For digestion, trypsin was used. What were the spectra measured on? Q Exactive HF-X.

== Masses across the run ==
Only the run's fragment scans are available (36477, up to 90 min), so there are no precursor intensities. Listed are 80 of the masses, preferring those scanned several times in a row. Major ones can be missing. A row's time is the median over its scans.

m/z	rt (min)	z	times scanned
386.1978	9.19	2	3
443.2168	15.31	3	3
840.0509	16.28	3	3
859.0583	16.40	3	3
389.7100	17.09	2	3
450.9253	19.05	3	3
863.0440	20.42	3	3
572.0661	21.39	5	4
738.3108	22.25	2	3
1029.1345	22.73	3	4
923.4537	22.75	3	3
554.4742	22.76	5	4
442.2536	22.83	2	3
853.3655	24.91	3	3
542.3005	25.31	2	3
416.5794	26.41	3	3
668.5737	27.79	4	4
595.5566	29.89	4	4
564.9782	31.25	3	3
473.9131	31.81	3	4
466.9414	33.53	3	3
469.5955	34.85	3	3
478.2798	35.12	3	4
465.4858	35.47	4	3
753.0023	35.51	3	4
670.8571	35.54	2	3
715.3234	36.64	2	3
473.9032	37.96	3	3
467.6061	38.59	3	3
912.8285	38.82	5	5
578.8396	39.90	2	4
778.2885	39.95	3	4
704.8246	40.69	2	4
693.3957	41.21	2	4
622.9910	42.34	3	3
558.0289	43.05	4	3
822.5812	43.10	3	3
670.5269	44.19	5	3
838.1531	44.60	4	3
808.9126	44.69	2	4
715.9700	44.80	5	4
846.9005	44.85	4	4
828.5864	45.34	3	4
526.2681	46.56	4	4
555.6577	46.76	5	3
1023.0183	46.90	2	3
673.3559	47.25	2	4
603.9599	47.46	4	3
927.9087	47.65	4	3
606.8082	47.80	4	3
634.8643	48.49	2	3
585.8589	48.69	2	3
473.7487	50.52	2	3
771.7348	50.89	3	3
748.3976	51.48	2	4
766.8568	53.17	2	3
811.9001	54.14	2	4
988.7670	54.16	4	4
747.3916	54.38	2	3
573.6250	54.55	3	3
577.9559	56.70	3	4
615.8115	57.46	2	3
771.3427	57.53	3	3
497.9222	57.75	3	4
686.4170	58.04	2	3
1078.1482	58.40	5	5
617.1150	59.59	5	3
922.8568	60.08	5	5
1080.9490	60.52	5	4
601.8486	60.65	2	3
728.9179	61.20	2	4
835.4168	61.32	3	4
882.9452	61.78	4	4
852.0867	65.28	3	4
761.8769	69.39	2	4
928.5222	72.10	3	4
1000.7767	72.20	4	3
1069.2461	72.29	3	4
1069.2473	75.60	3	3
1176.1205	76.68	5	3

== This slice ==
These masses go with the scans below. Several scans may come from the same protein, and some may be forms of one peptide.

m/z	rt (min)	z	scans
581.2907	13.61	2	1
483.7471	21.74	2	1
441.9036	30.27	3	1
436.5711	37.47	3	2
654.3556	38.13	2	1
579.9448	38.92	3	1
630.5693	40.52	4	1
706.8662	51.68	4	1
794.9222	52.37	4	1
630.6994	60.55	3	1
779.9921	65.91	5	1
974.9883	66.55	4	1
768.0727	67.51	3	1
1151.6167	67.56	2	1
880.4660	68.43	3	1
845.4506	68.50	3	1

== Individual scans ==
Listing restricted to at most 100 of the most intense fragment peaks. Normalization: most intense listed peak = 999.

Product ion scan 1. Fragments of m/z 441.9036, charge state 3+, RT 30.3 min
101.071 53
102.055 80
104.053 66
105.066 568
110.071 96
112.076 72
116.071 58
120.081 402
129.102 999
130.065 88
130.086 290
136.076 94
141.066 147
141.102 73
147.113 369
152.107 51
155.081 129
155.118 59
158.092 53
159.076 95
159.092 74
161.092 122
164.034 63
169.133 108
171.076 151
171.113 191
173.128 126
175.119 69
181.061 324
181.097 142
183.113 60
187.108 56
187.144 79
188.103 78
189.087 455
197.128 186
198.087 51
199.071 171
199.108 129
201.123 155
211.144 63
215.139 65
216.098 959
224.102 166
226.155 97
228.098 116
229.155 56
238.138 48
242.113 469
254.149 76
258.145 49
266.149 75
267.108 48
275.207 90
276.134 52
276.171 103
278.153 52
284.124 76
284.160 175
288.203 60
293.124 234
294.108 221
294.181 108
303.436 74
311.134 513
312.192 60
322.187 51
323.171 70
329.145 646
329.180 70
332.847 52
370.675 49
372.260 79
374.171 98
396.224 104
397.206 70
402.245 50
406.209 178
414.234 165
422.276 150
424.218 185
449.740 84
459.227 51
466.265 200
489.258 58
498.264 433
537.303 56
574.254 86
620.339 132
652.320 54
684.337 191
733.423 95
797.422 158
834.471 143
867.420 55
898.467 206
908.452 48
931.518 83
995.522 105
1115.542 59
Sequence: SQLPTIM[Oxidation]DFKK
Reliability: 99%
Annotated peaks:
ion	m/z
y1+	147.113
y2+	275.207
y3+	422.276
y4+	537.303
y5+	684.337
y6+	797.422
y7+	898.467
y7++	449.740
y8+	995.522
y8++	498.264
b2+	216.098
b3+	329.180
y1-H2O+	129.102
y1-NH3+	130.086
y5-CH4SO+	620.339
y6-CH4SO+	733.423
y7-CH4SO+	834.471
y8-CH4SO+	931.518
y8-CH4SO++	466.265
y8-H2O++	489.258
b2-H2O+	198.087
b2-NH3+	199.071
a2+	188.103
internal LPT-H2O	294.181
internal LPT	312.192
internal PTIM[Oxidation]	459.227
internal PTIM[Oxidation]D	574.254
imm(Q)	101.071
imm(M)	104.053
imm(F)	120.081

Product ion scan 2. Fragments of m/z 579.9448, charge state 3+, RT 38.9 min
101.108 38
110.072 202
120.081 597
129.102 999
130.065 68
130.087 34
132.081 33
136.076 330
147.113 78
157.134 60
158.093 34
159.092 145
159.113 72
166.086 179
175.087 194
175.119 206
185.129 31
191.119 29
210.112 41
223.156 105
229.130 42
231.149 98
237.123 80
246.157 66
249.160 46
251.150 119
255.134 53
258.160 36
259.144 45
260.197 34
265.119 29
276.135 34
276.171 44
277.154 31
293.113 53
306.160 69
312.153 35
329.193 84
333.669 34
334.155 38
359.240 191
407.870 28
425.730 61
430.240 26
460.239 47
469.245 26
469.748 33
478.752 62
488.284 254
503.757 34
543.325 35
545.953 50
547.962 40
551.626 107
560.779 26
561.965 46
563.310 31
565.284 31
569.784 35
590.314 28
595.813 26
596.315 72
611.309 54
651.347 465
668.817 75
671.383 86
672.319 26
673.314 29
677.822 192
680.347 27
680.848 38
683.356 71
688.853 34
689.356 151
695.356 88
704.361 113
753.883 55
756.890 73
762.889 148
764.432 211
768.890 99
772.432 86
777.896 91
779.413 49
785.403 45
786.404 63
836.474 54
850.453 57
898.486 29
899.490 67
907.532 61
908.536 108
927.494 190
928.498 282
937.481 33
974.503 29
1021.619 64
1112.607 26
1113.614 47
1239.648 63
Sequence: RVDGHTLASSNTDFAF
Reliability: 99%
Annotated peaks:
ion	m/z
y1+	166.086
y2+	237.123
b5+	565.284
b6++	333.669
b7+	779.413
b8+	850.453
b8++	425.730
b9+	937.481
b9++	469.245
b11++	569.784
b13++	677.822
b2-NH3++	120.081
b9-H2O++	460.239
b10-H2O++	503.757
b11-H2O++	560.779
b13-H2O++	668.817
imm(H)	110.072

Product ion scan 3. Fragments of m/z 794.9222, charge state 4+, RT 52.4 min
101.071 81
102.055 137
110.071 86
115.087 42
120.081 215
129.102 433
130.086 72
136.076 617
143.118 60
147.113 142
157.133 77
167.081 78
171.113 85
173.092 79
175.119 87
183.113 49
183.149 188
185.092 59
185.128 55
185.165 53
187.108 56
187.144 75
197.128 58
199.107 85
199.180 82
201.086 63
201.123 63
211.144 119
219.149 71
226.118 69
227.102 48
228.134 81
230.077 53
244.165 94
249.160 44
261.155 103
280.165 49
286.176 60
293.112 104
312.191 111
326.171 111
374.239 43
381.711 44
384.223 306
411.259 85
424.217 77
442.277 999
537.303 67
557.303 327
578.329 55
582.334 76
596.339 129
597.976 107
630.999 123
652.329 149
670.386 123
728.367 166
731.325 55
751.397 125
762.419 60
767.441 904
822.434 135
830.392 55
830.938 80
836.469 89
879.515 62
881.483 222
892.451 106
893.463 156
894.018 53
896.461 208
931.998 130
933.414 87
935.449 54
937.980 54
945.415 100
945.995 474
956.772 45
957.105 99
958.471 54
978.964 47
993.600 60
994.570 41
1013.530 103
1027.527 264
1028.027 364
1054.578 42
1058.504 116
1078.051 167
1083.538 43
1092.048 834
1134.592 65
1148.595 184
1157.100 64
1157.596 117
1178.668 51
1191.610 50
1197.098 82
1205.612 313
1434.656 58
Sequence: ILQVEREGALHREEMVYELNPLDPLGR
Reliability: 90%
Annotated peaks:
ion	m/z
y1+	175.119
y4+	442.277
y5+	557.303
y6+	670.386
y7+	767.441
y7++	384.223
y8+	881.483
y9+	994.570
b14++	830.938
b15++	896.461
b15+++	597.976
b16++	945.995
b16+++	630.999
b17++	1027.527
b18++	1092.048
b18+++	728.367
b19++	1148.595
b20++	1205.612
b14-NH3++	822.434
b18-NH3++	1083.538
b20-NH3++	1197.098
a2+	199.180
internal LG-CO	143.118
internal AL-CO	157.133
internal LG	171.113
internal PL-CO	183.149
internal AL	185.128
internal PL	211.144
internal QV	228.134
internal YE	293.112
internal PLD	326.171
imm(Q)	101.071
imm(E)	102.055
imm(H)	110.071
imm(Y)	136.076
b17++ iso1	1028.027

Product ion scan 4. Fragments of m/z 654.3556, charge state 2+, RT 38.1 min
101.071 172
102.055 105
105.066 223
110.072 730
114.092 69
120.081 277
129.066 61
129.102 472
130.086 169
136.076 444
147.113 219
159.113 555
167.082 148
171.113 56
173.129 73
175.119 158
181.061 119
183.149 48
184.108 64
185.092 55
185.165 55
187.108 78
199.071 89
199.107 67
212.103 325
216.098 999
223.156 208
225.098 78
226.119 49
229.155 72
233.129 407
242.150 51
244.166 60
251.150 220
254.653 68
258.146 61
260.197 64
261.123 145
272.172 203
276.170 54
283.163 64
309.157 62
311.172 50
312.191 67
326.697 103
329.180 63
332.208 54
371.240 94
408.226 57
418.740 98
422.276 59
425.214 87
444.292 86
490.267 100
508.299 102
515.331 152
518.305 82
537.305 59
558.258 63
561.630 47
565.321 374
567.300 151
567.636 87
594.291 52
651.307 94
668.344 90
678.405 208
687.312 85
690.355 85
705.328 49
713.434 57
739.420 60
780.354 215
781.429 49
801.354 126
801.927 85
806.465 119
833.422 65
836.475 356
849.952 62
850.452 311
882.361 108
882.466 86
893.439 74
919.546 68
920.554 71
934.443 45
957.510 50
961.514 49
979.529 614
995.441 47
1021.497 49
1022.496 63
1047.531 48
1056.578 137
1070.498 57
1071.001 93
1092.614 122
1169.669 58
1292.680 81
Against scan 1, the neutral mass is about 15.99 Da lighter. The peaks in common include that scan's b2+, b3+, y1+, y3+ and y4+. Moved by the same mass, divided by the ion's charge: that scan's y5+ to 668.344, y6+ to 781.429, y8+ to 979.529, y8++ to 490.267.
Sequence: SQLPTIMDFKK
Reliability: 99%
Annotated peaks:
ion	m/z
y1+	147.113
y3+	422.276
y4+	537.305
y5+	668.344
y6+	781.429
y8+	979.529
y8++	490.267
y9+	1092.614
b2+	216.098
b3+	329.180
y1-H2O+	129.102
y1-NH3+	130.086
y8-H2O+	961.514
b2-NH3+	199.071
b3-H2O+	311.172
b4-H2O+	408.226
internal LPT	312.191
internal PTIMD	558.258
internal PTIMDF	705.328
imm(Q)	101.071
imm(F)	120.081

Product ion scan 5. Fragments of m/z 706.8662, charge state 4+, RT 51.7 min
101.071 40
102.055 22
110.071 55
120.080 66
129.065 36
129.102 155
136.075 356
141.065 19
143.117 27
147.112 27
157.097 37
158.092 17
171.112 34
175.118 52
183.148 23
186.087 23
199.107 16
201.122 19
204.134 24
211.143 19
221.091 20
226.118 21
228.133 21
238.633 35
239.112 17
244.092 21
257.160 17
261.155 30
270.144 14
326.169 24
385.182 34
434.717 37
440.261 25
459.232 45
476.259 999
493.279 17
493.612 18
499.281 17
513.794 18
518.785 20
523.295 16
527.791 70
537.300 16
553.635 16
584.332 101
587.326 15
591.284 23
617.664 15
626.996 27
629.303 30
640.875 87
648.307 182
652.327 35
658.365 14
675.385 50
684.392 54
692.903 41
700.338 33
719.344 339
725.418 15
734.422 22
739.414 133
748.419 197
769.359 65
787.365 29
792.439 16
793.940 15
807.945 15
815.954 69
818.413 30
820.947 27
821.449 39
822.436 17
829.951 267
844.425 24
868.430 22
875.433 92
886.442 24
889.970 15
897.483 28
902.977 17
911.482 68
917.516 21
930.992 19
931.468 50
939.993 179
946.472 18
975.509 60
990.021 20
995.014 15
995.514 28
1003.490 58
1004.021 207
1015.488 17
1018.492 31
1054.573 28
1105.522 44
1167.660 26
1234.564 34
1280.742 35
Sequence: TPAPRPPLSHLLSQYYGAGVAGDPGFR
Reliability: 99%
Annotated peaks:
ion	m/z
y1+	175.118
y4+	476.259
y4++	238.633
y5+	591.284
y6+	648.307
y7+	719.344
y8+	818.413
y9+	875.433
y10+	946.472
y11+	1003.490
b2+	199.107
b3+	270.144
b5+	523.295
b9+	917.516
b10+	1054.573
b10++	527.791
b11+	1167.660
b11++	584.332
b12+	1280.742
b12++	640.875
b13++	684.392
b14++	748.419
b14+++	499.281
b15++	829.951
b15+++	553.635
b16++	911.482
b17++	939.993
b17+++	626.996
b18++	975.509
b19++	1004.021
y1-NH3+	158.092
y4-NH3+	459.232
b10-H2O++	518.785
b13-H2O++	675.385
b14-H2O++	739.414
b15-H2O++	820.947
b16-NH3++	902.977
b17-H2O++	930.992
b19-H2O++	995.014
b19-NH3++	995.514
a2+	171.112
internal GA	129.065
internal GV-CO	129.102
internal GV	157.097
internal PL-CO	183.148
internal GAG	186.087
internal LS	201.122
internal PL	211.143
internal YG	221.091
internal AGV	228.133
internal AGD	244.092
imm(Q)	101.071
imm(H)	110.071
imm(F)	120.080
imm(Y)	136.075
b15-H2O++ iso1	821.449
Probable co-eluting peptide: HTFSGVASVESSSGEAFHVGK, charge 3, m/z 707.34; its peaks: y1+ 147.112, y2+ 204.134, b2+ 239.112, y4+ 440.261, y5+ 587.326, b6+ 629.303, y6+ 658.365, b7+ 700.338, b8+ 787.365, y8+ 844.425, b9+ 886.442, y10+ 1018.492, y11+ 1105.522, y12+ 1234.564

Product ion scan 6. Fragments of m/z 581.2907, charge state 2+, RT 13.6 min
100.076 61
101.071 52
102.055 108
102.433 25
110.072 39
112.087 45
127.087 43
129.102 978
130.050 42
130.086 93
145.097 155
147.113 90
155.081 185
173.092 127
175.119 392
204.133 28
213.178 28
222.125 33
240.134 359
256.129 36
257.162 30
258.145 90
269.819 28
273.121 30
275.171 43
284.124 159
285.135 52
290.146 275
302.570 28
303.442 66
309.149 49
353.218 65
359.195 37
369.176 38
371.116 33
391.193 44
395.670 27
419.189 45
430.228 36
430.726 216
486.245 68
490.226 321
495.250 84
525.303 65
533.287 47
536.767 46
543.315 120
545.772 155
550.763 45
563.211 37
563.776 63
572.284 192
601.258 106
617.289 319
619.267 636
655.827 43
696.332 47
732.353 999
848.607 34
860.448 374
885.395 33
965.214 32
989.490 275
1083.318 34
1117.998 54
Sequence: ATEKLEAEDR
Reliability: 99%
Annotated peaks:
ion	m/z
y1+	175.119
y2+	290.146
y3+	419.189
y4+	490.226
y5+	619.267
y6+	732.353
y7+	860.448
y7++	430.726
y8+	989.490
y8++	495.250
y9++	545.772
b2+	173.092
b4+	430.228
b5+	543.315
y2-NH3+	273.121
y5-H2O+	601.258
y8-H2O++	486.245
y9-H2O++	536.767
b2-H2O+	155.081
b3-H2O+	284.124
b5-H2O+	525.303
a2+	145.097
precursor-H2O++	572.284
internal EK-H2O	240.134
internal EK	258.145
internal TEK	359.195
imm(E)	102.055
imm(R-NH3)	112.087

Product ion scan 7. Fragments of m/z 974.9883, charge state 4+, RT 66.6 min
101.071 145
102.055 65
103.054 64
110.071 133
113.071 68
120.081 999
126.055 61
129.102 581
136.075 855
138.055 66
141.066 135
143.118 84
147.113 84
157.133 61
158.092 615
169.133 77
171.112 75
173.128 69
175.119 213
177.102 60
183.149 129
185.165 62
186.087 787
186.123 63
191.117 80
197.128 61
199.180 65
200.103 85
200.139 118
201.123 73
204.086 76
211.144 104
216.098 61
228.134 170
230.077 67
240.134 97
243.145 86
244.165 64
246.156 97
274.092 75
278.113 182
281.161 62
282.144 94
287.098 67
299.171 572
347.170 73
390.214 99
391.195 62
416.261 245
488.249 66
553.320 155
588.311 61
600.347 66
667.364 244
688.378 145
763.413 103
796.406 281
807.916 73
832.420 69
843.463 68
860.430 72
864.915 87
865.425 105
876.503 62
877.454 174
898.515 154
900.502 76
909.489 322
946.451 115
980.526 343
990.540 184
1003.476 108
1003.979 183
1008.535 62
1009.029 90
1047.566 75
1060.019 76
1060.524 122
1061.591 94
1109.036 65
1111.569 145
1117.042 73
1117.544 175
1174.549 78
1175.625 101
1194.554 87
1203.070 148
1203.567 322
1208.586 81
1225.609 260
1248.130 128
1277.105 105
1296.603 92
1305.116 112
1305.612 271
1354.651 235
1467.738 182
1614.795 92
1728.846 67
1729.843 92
Sequence: NAIGGKFPLYNLGFGN[Deamidated]NLNYNFLENMALENHGLAR
Reliability: 35%
Other candidates: NAIGGKFPLYNLGFGNN[Deamidated]LNYNFLENMALENHGLAR (30%); NAIGGKFPLYNLGFGNNLN[Deamidated]YNFLENMALENHGLAR (25%); NAIGGKFPLYNLGFGNNLNYN[Deamidated]FLENMALENHGLAR (5%)
The fragments leave the site open.
Annotated peaks (first sequence):
ion	m/z
y1+	175.119
y2+	246.156
y4+	416.261
y5+	553.320
y6+	667.364
y7+	796.406
y8+	909.489
y9+	980.526
y10+	1111.569
y11+	1225.609
y12+	1354.651
y13+	1467.738
y14+	1614.795
y15+	1728.846
y16++	946.451
y17++	1003.476
y18++	1060.019
y19++	1117.042
y20++	1174.549
y21++	1203.070
y23++	1305.116
b2+	186.087
b3+	299.171
b7+	688.378
b9+	898.515
b11+	1175.625
b11++	588.311
y11-NH3+	1208.586
y21-NH3++	1194.554
y23-NH3++	1296.603
b3-H2O+	281.161
b3-NH3+	282.144
a2+	158.092
internal IG-CO	143.118
internal IG	171.112
internal PL-CO	183.149
internal GK	186.123
internal NL-CO	200.139
internal PL	211.144
internal NL	228.134
internal N[Deamidated]N	230.077
internal GGK	243.145
internal YN	278.113
internal GN[Deamidated]N	287.098
internal GGKF	390.214
internal LYN	391.195
internal PLYN	488.249
imm(E)	102.055
imm(H)	110.071
imm(F)	120.081
imm(Y)	136.075
y17++ iso1	1003.979
y18++ iso1	1060.524
y19++ iso1	1117.544
y21++ iso1	1203.567
y23++ iso1	1305.612
y15+ iso1	1729.843

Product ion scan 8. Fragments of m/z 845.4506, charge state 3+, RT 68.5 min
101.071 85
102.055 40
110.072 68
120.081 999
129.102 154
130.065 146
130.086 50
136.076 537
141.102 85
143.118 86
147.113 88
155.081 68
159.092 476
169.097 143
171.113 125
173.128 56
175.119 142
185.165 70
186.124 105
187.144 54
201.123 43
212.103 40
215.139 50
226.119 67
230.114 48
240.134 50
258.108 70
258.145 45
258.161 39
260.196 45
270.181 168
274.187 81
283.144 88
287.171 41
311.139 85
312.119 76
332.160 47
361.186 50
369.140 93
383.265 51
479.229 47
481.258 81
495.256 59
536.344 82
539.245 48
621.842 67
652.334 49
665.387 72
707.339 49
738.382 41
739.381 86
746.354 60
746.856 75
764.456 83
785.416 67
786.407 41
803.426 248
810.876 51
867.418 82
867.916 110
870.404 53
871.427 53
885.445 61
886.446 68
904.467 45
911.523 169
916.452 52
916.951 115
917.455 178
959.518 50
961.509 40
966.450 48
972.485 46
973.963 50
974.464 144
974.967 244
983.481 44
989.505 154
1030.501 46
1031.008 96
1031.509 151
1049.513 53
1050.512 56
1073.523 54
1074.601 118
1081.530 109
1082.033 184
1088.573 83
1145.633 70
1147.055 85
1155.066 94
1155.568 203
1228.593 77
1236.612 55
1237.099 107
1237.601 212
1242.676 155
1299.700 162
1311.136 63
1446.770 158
Sequence: ITK[Carbamidomethyl]TSSQWVFGPAYFVEYLIK
Reliability: 60%
Other candidates: [Carbamidomethyl]-ITKTSSQWVFGPAYFVEYLIK (10%); something unlisted (30%)
The fragments leave the site open.
Annotated peaks (first sequence):
ion	m/z
y1+	147.113
y2+	260.196
y3++	187.144
y4+	536.344
y5+	665.387
y6+	764.456
y7+	911.523
y9+	1145.633
y10+	1242.676
y10++	621.842
y11+	1299.700
y12+	1446.770
b2+	215.139
b7+	803.426
b8+	989.505
b8++	495.256
b9+	1088.573
b18++	1081.530
y1-H2O+	129.102
y1-NH3+	130.086
b7-H2O+	785.416
b8-NH3+	972.485
a8+	961.509
internal PA-CO	141.102
internal GP	155.081
internal PA	169.097
internal GPA	226.119
internal YF-CO	283.144
internal TK[Carbamidomethyl]	287.171
internal YF	311.139
internal PAY	332.160
internal PAYF	479.229
internal PAYFVE	707.339
imm(Q)	101.071
imm(E)	102.055
imm(F)	120.081
imm(Y)	136.076
imm(W)	159.092
b18++ iso1	1082.033

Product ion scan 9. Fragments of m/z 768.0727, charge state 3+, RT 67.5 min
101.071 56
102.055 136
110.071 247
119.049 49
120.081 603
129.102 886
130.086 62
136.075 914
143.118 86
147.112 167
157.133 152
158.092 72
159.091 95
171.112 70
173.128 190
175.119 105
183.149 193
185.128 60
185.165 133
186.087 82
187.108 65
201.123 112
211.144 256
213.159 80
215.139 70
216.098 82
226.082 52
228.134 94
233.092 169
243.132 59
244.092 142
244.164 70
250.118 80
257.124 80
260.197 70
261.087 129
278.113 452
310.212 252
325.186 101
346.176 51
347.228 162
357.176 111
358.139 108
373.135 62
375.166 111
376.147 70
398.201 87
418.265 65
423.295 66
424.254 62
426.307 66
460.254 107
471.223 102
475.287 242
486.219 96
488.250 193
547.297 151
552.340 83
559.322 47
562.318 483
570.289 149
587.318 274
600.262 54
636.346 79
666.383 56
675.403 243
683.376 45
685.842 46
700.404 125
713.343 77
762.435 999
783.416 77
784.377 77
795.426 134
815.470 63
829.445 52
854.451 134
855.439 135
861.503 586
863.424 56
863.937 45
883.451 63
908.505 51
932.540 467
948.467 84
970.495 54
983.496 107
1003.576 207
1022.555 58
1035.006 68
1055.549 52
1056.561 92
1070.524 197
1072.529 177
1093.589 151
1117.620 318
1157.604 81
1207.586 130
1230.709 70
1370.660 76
Sequence: YNPLVLENELNAAVSLSGASLK
Reliability: 90%
Annotated peaks:
ion	m/z
y1+	147.112
y2+	260.197
y3+	347.228
y4+	418.265
y5+	475.287
y6+	562.318
y7+	675.403
y8+	762.435
y9+	861.503
y10+	932.540
y11+	1003.576
y12+	1117.620
y13+	1230.709
b2+	278.113
b3+	375.166
b4+	488.250
b5+	587.318
b6+	700.404
b7+	829.445
b9+	1072.529
y1-H2O+	129.102
y1-NH3+	130.086
y4-NH3++	201.123
b2-NH3+	261.087
b3-NH3+	358.139
b4-NH3+	471.223
b5-NH3+	570.289
b6-NH3+	683.376
a2+	250.118
a4+	460.254
a5+	559.322
internal AV-CO	143.118
internal NA-CO	158.092
internal AV	171.112
internal PL-CO	183.149
internal LV-CO	185.165
internal NA	186.087
internal VS	187.108
internal PL	211.144
internal LV	213.159
internal LE-CO	215.139
internal SGA	216.098
internal EN-H2O	226.082
internal LN	228.134
internal LE	243.132
internal EN	244.092
internal NAA	257.124
internal PLV	310.212
internal NPL	325.186
internal LEN	357.176
internal ENE	373.135
internal PLVL	423.295
internal NPLV	424.254
internal LENE	486.219
internal PLVLE	552.340
internal PLVLEN	666.383
imm(E)	102.055
imm(Y)	136.075

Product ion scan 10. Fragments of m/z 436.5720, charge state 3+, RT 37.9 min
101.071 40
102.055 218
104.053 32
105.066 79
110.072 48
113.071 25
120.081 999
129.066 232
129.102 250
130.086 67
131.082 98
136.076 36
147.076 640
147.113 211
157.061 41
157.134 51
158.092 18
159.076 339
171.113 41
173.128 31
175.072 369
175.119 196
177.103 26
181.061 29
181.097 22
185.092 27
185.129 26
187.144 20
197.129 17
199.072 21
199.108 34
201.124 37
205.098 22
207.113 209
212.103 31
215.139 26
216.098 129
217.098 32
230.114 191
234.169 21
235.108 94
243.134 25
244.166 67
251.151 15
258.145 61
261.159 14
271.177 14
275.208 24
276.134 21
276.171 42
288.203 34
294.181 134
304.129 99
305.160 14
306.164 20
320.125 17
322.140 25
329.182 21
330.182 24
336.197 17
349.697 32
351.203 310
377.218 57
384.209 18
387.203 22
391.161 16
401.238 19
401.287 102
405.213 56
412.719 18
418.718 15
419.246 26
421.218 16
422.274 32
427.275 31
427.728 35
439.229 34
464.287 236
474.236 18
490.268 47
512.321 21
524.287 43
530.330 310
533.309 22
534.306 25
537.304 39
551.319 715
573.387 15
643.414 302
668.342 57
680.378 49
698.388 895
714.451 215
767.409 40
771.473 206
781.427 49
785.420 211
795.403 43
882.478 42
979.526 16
Same neutral mass as scan 4, at another charge and at about the same time. The peaks in common include scan 4's b3+, y1+, y3+, y4+, y5+, y6+, y8+ and y8++.
Sequence: SQLPTIMDFKK
Reliability: 99%
Annotated peaks:
ion	m/z
y1+	147.113
y2+	275.208
y3+	422.274
y4+	537.304
y5+	668.342
y6+	781.427
y7+	882.478
y8+	979.526
y8++	490.268
b2+	216.098
b3+	329.182
y1-H2O+	129.102
y1-NH3+	130.086
b2-NH3+	199.072
imm(Q)	101.071
imm(M)	104.053
imm(F)	120.081
Probable co-eluting peptide: TGALELLR, charge 2, m/z 436.76; its peaks: b2+ 159.076, y1+ 175.119, b3+ 230.114, y2+ 288.203, y3+ 401.287, y4+ 530.330, y5+ 643.414, y6+ 714.451, y7+ 771.473

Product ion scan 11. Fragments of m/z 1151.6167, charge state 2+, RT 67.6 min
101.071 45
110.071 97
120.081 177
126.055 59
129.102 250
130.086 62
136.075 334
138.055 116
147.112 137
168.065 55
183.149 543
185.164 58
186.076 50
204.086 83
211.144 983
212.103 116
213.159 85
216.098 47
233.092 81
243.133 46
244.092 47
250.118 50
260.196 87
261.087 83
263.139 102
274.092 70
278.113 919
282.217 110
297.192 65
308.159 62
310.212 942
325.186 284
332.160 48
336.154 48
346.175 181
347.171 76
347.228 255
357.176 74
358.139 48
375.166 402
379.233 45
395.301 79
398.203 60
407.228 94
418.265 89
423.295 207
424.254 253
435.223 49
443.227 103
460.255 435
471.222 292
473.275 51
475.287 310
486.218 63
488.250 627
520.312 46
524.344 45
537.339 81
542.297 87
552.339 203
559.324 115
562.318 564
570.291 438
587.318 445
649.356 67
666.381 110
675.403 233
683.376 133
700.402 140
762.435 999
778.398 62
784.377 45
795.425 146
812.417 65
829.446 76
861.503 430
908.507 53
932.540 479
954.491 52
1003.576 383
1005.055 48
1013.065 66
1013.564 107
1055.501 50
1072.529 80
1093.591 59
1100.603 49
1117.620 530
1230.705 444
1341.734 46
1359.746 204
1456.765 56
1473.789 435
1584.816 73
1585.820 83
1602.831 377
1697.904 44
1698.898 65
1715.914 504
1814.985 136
Same neutral mass as scan 9, in a different charge state and at about the same time. Shared peaks include scan 9's y6+, y7+, y8+, y9+, y10+, y11+, y12+ and y13+.
Sequence: YNPLVLENELNAAVSLSGASLK
Reliability: 99%
Annotated peaks:
ion	m/z
y1+	147.112
y2+	260.196
y3+	347.228
y4+	418.265
y5+	475.287
y6+	562.318
y7+	675.403
y8+	762.435
y9+	861.503
y10+	932.540
y11+	1003.576
y12+	1117.620
y13+	1230.705
y14+	1359.746
y15+	1473.789
y16+	1602.831
y17+	1715.914
y18+	1814.985
y20++	1013.065
b2+	278.113
b3+	375.166
b4+	488.250
b5+	587.318
b6+	700.402
b7+	829.446
b9+	1072.529
y1-H2O+	129.102
y1-NH3+	130.086
y12-NH3+	1100.603
y14-H2O+	1341.734
y15-NH3+	1456.765
y16-H2O+	1584.816
y17-H2O+	1697.904
y17-NH3+	1698.898
b2-NH3+	261.087
b3-NH3+	358.139
b4-NH3+	471.222
b5-NH3+	570.291
b6-NH3+	683.376
b7-NH3+	812.417
b9-NH3+	1055.501
a2+	250.118
a3+	347.171
a4+	460.255
a5+	559.324
internal PL-CO	183.149
internal LV-CO	185.164
internal PL	211.144
internal NP	212.103
internal LV	213.159
internal SGA	216.098
internal LE	243.133
internal EN	244.092
internal PLV	310.212
internal NPL	325.186
internal LEN	357.176
internal PLVL	423.295
internal NPLV	424.254
internal LENE	486.218
internal PLVLE	552.339
internal PLVLEN	666.381
imm(Y)	136.075
y20++ iso1	1013.564
y16-H2O+ iso1	1585.820

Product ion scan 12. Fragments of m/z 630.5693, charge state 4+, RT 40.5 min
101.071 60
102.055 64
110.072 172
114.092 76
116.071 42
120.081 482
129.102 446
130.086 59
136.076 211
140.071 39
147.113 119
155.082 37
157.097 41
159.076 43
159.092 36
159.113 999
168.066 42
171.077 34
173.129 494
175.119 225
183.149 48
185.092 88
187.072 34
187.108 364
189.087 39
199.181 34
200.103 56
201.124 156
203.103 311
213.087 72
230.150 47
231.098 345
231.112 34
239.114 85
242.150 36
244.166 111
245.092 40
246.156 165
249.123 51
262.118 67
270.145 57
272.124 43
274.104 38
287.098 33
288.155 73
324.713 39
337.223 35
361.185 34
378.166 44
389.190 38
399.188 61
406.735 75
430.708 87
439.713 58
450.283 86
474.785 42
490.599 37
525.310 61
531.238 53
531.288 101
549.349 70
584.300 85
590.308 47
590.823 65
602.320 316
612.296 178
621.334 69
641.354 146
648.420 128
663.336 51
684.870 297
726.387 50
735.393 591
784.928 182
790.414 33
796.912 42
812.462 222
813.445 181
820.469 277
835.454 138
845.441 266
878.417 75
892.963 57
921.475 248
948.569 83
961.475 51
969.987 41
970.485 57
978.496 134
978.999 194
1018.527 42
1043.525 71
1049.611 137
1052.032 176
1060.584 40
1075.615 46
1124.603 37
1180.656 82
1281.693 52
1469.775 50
Sequence: SVTEFNGDTVTSTMTKGDVVFKR
Reliability: 99%
Annotated peaks:
ion	m/z
y1+	175.119
y3+	450.283
y4+	549.349
y5+	648.420
y5++	324.713
y7+	820.469
y8+	948.569
y8++	474.785
y9+	1049.611
y9++	525.310
y10+	1180.656
y11+	1281.693
y11++	641.354
y12++	684.870
y13+	1469.775
y13++	735.393
y13+++	490.599
y14++	784.928
y15++	835.454
y16++	892.963
y17++	921.475
y18++	978.496
y19++	1052.032
b2+	187.108
b3+	288.155
y13-H2O++	726.387
y18-NH3++	969.987
y19-NH3++	1043.525
b3-H2O+	270.145
b4-H2O+	399.188
a2+	159.113
internal TS-H2O	171.077
internal VT-CO	173.129
internal TS	189.087
internal VT	201.124
internal TE-CO	203.103
internal TE-H2O	213.087
internal TK	230.150
internal TE	231.098
internal FN	262.118
internal GDV	272.124
internal GDT	274.104
internal NGD	287.098
internal TEF	378.166
imm(E)	102.055
imm(F)	120.081
y18-NH3++ iso1	970.485
y18++ iso1	978.999

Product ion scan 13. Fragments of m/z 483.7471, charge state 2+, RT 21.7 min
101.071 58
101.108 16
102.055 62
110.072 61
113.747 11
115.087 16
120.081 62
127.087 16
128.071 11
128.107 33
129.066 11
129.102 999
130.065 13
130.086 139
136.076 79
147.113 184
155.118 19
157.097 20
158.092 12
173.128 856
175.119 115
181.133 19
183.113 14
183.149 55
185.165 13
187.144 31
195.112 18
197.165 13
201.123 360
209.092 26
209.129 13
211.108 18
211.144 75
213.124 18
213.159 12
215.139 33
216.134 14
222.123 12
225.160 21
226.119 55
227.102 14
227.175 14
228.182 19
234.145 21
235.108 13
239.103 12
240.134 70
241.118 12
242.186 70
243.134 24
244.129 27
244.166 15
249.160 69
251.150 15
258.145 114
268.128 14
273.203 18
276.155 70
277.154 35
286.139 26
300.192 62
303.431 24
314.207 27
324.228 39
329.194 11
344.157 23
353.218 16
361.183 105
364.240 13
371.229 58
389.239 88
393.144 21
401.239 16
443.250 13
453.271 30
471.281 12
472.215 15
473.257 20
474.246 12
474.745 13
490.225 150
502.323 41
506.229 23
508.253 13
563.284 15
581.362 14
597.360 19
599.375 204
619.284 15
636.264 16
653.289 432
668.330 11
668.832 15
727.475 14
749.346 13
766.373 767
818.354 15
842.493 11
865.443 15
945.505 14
Sequence: TVIYEGER
Reliability: 99%
Annotated peaks:
ion	m/z
y1+	175.119
y3+	361.183
y4+	490.225
y5+	653.289
y6+	766.373
y7+	865.443
b2+	201.123
b3+	314.207
y1-NH3+	158.092
y3-NH3+	344.157
y4-H2O+	472.215
y5-NH3+	636.264
y6-NH3+	749.346
b2-H2O+	183.113
a2+	173.128
precursor-H2O++	474.745
internal VI-CO	185.165
internal VI	213.159
internal IY-CO	249.160
internal IY	277.154
imm(E)	102.055
imm(Y)	136.076

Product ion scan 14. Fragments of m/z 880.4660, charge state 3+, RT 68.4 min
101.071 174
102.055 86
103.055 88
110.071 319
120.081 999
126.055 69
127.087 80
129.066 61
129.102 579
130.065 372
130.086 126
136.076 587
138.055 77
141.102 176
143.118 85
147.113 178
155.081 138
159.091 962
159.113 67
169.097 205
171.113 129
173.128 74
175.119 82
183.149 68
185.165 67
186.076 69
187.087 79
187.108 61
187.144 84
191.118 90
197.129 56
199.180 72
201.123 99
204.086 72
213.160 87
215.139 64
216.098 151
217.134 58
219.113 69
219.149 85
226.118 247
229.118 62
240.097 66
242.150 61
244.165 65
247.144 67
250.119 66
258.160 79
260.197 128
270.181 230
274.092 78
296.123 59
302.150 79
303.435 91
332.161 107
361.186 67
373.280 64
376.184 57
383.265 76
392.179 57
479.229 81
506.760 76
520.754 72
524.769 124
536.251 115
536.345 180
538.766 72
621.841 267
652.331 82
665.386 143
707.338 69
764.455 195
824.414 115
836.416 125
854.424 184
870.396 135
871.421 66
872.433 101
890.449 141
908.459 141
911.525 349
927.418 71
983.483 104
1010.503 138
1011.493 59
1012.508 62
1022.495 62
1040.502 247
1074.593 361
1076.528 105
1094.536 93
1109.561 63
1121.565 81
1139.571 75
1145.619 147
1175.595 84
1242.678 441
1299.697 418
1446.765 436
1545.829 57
Sequence: ITK[Hex]TSSQWVFGPAYFVEYLIK
Reliability: 90%
Annotated peaks:
ion	m/z
y1+	147.113
y2+	260.197
y3+	373.280
y3++	187.144
y4+	536.345
y5+	665.386
y6+	764.455
y7+	911.525
y8+	1074.593
y9+	1145.619
y10+	1242.678
y10++	621.841
y11+	1299.697
y12+	1446.765
y13+	1545.829
b2+	215.139
b7+	908.459
b8+	1094.536
y1-H2O+	129.102
y1-NH3+	130.086
b2-H2O+	197.129
b7-H2O+	890.449
b8-H2O+	1076.528
b8-H2O++	538.766
b9-H2O+	1175.595
internal GP-CO	127.087
internal PA-CO	141.102
internal GP	155.081
internal PA	169.097
internal VE-CO	201.123
internal SQ	216.098
internal VF-CO	219.149
internal GPA	226.118
internal VE	229.118
internal VF	247.144
internal FGP	302.150
internal PAY	332.161
internal FVE	376.184
internal VEY	392.179
internal PAYF	479.229
internal PAYFVE	707.338
imm(Q)	101.071
imm(E)	102.055
imm(F)	120.081
imm(Y)	136.076
imm(W)	159.091

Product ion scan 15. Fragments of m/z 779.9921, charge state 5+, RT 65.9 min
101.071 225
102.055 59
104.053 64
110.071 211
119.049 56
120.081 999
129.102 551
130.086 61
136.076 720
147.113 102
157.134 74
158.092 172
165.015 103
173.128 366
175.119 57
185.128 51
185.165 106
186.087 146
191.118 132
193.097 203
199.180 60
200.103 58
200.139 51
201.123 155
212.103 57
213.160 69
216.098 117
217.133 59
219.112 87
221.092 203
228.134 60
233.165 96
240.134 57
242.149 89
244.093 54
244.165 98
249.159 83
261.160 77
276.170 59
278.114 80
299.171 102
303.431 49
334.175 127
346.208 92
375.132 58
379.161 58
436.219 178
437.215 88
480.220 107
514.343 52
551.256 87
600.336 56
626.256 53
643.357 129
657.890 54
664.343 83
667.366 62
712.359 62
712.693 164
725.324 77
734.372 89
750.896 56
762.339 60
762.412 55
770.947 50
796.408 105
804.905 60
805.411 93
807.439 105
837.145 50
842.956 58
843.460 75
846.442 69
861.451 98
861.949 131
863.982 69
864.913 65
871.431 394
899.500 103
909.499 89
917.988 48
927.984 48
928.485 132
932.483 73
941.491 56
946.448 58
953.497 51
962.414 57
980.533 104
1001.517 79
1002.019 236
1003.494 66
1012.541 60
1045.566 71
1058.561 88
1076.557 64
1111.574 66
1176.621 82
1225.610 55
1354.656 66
Sequence: NAIGGKFPLYNLGFGNNLNYNFLENMALENHGLAR
Reliability: 90%
Annotated peaks:
ion	m/z
y1+	175.119
y6+	667.366
y7+	796.408
y8+	909.499
y9+	980.533
y10+	1111.574
y11+	1225.610
y12+	1354.656
y13++	734.372
y15++	864.913
y16++	946.448
y17++	1003.494
b2+	186.087
b3+	299.171
a2+	158.092
internal IGG	228.134
internal AIG	242.149
internal ENM	375.132
imm(E)	102.055
imm(M)	104.053
imm(H)	110.071
imm(F)	120.081
imm(Y)	136.076

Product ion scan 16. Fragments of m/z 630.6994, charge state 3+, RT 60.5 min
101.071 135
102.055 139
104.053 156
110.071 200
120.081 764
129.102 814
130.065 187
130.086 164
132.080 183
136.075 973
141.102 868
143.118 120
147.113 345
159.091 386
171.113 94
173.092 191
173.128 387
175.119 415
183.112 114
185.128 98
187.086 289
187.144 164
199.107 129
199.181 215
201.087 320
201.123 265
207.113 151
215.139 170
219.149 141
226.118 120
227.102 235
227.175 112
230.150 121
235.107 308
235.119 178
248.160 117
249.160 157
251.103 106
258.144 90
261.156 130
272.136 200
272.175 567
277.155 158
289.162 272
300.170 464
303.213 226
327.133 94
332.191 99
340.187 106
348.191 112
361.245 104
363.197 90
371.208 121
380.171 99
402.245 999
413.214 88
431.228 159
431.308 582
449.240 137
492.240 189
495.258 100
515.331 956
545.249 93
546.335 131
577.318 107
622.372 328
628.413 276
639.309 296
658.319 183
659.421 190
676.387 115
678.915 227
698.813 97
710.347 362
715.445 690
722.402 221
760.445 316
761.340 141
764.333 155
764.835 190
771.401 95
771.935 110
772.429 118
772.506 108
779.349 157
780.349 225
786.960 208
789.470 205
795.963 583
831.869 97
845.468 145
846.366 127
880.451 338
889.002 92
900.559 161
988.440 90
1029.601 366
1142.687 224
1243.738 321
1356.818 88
Sequence: LWAYLTIEQLLDKRK
Reliability: 99%
Annotated peaks:
ion	m/z
y1+	147.113
y2+	303.213
y3+	431.308
y4+	546.335
y5+	659.421
y6+	772.506
y7+	900.559
y8+	1029.601
y9+	1142.687
y10+	1243.738
y10++	622.372
y11+	1356.818
y11++	678.915
y12++	760.445
y13++	795.963
y14++	889.002
b2+	300.170
b3+	371.208
y1-H2O+	129.102
y1-NH3+	130.086
y13-H2O++	786.960
a2+	272.175
internal AYL	348.191
internal AYLT	449.240
imm(Q)	101.071
imm(E)	102.055
imm(Y)	136.075
imm(W)	159.091
Probable co-eluting peptide: FFEEGTEAVGLAFESTR, charge 3, m/z 630.64; its peaks: y1+ 175.119, y3+ 363.197, y4+ 492.240, y5+ 639.309, y6+ 710.347, y8+ 880.451

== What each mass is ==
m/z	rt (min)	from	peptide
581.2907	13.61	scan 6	ATEKLEAEDR
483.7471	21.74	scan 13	TVIYEGER
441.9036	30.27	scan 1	SQLPTIM[Oxidation]DFKK
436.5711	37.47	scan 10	SQLPTIMDFKK
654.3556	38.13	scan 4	SQLPTIMDFKK
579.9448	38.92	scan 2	RVDGHTLASSNTDFAF
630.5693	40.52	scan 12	SVTEFNGDTVTSTMTKGDVVFKR
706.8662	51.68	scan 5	TPAPRPPLSHLLSQYYGAGVAGDPGFR
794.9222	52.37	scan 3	ILQVEREGALHREEMVYELNPLDPLGR
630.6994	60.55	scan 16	LWAYLTIEQLLDKRK
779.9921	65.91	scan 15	NAIGGKFPLYNLGFGNNLNYNFLENMALENHGLAR
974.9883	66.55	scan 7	NAIGGKFPLYNLGFGN[Deamidated]NLNYNFLENMALENHGLAR (site uncertain)
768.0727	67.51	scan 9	YNPLVLENELNAAVSLSGASLK
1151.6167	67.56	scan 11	YNPLVLENELNAAVSLSGASLK
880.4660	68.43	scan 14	ITK[Hex]TSSQWVFGPAYFVEYLIK
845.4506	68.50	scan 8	ITK[Carbamidomethyl]TSSQWVFGPAYFVEYLIK (uncertain)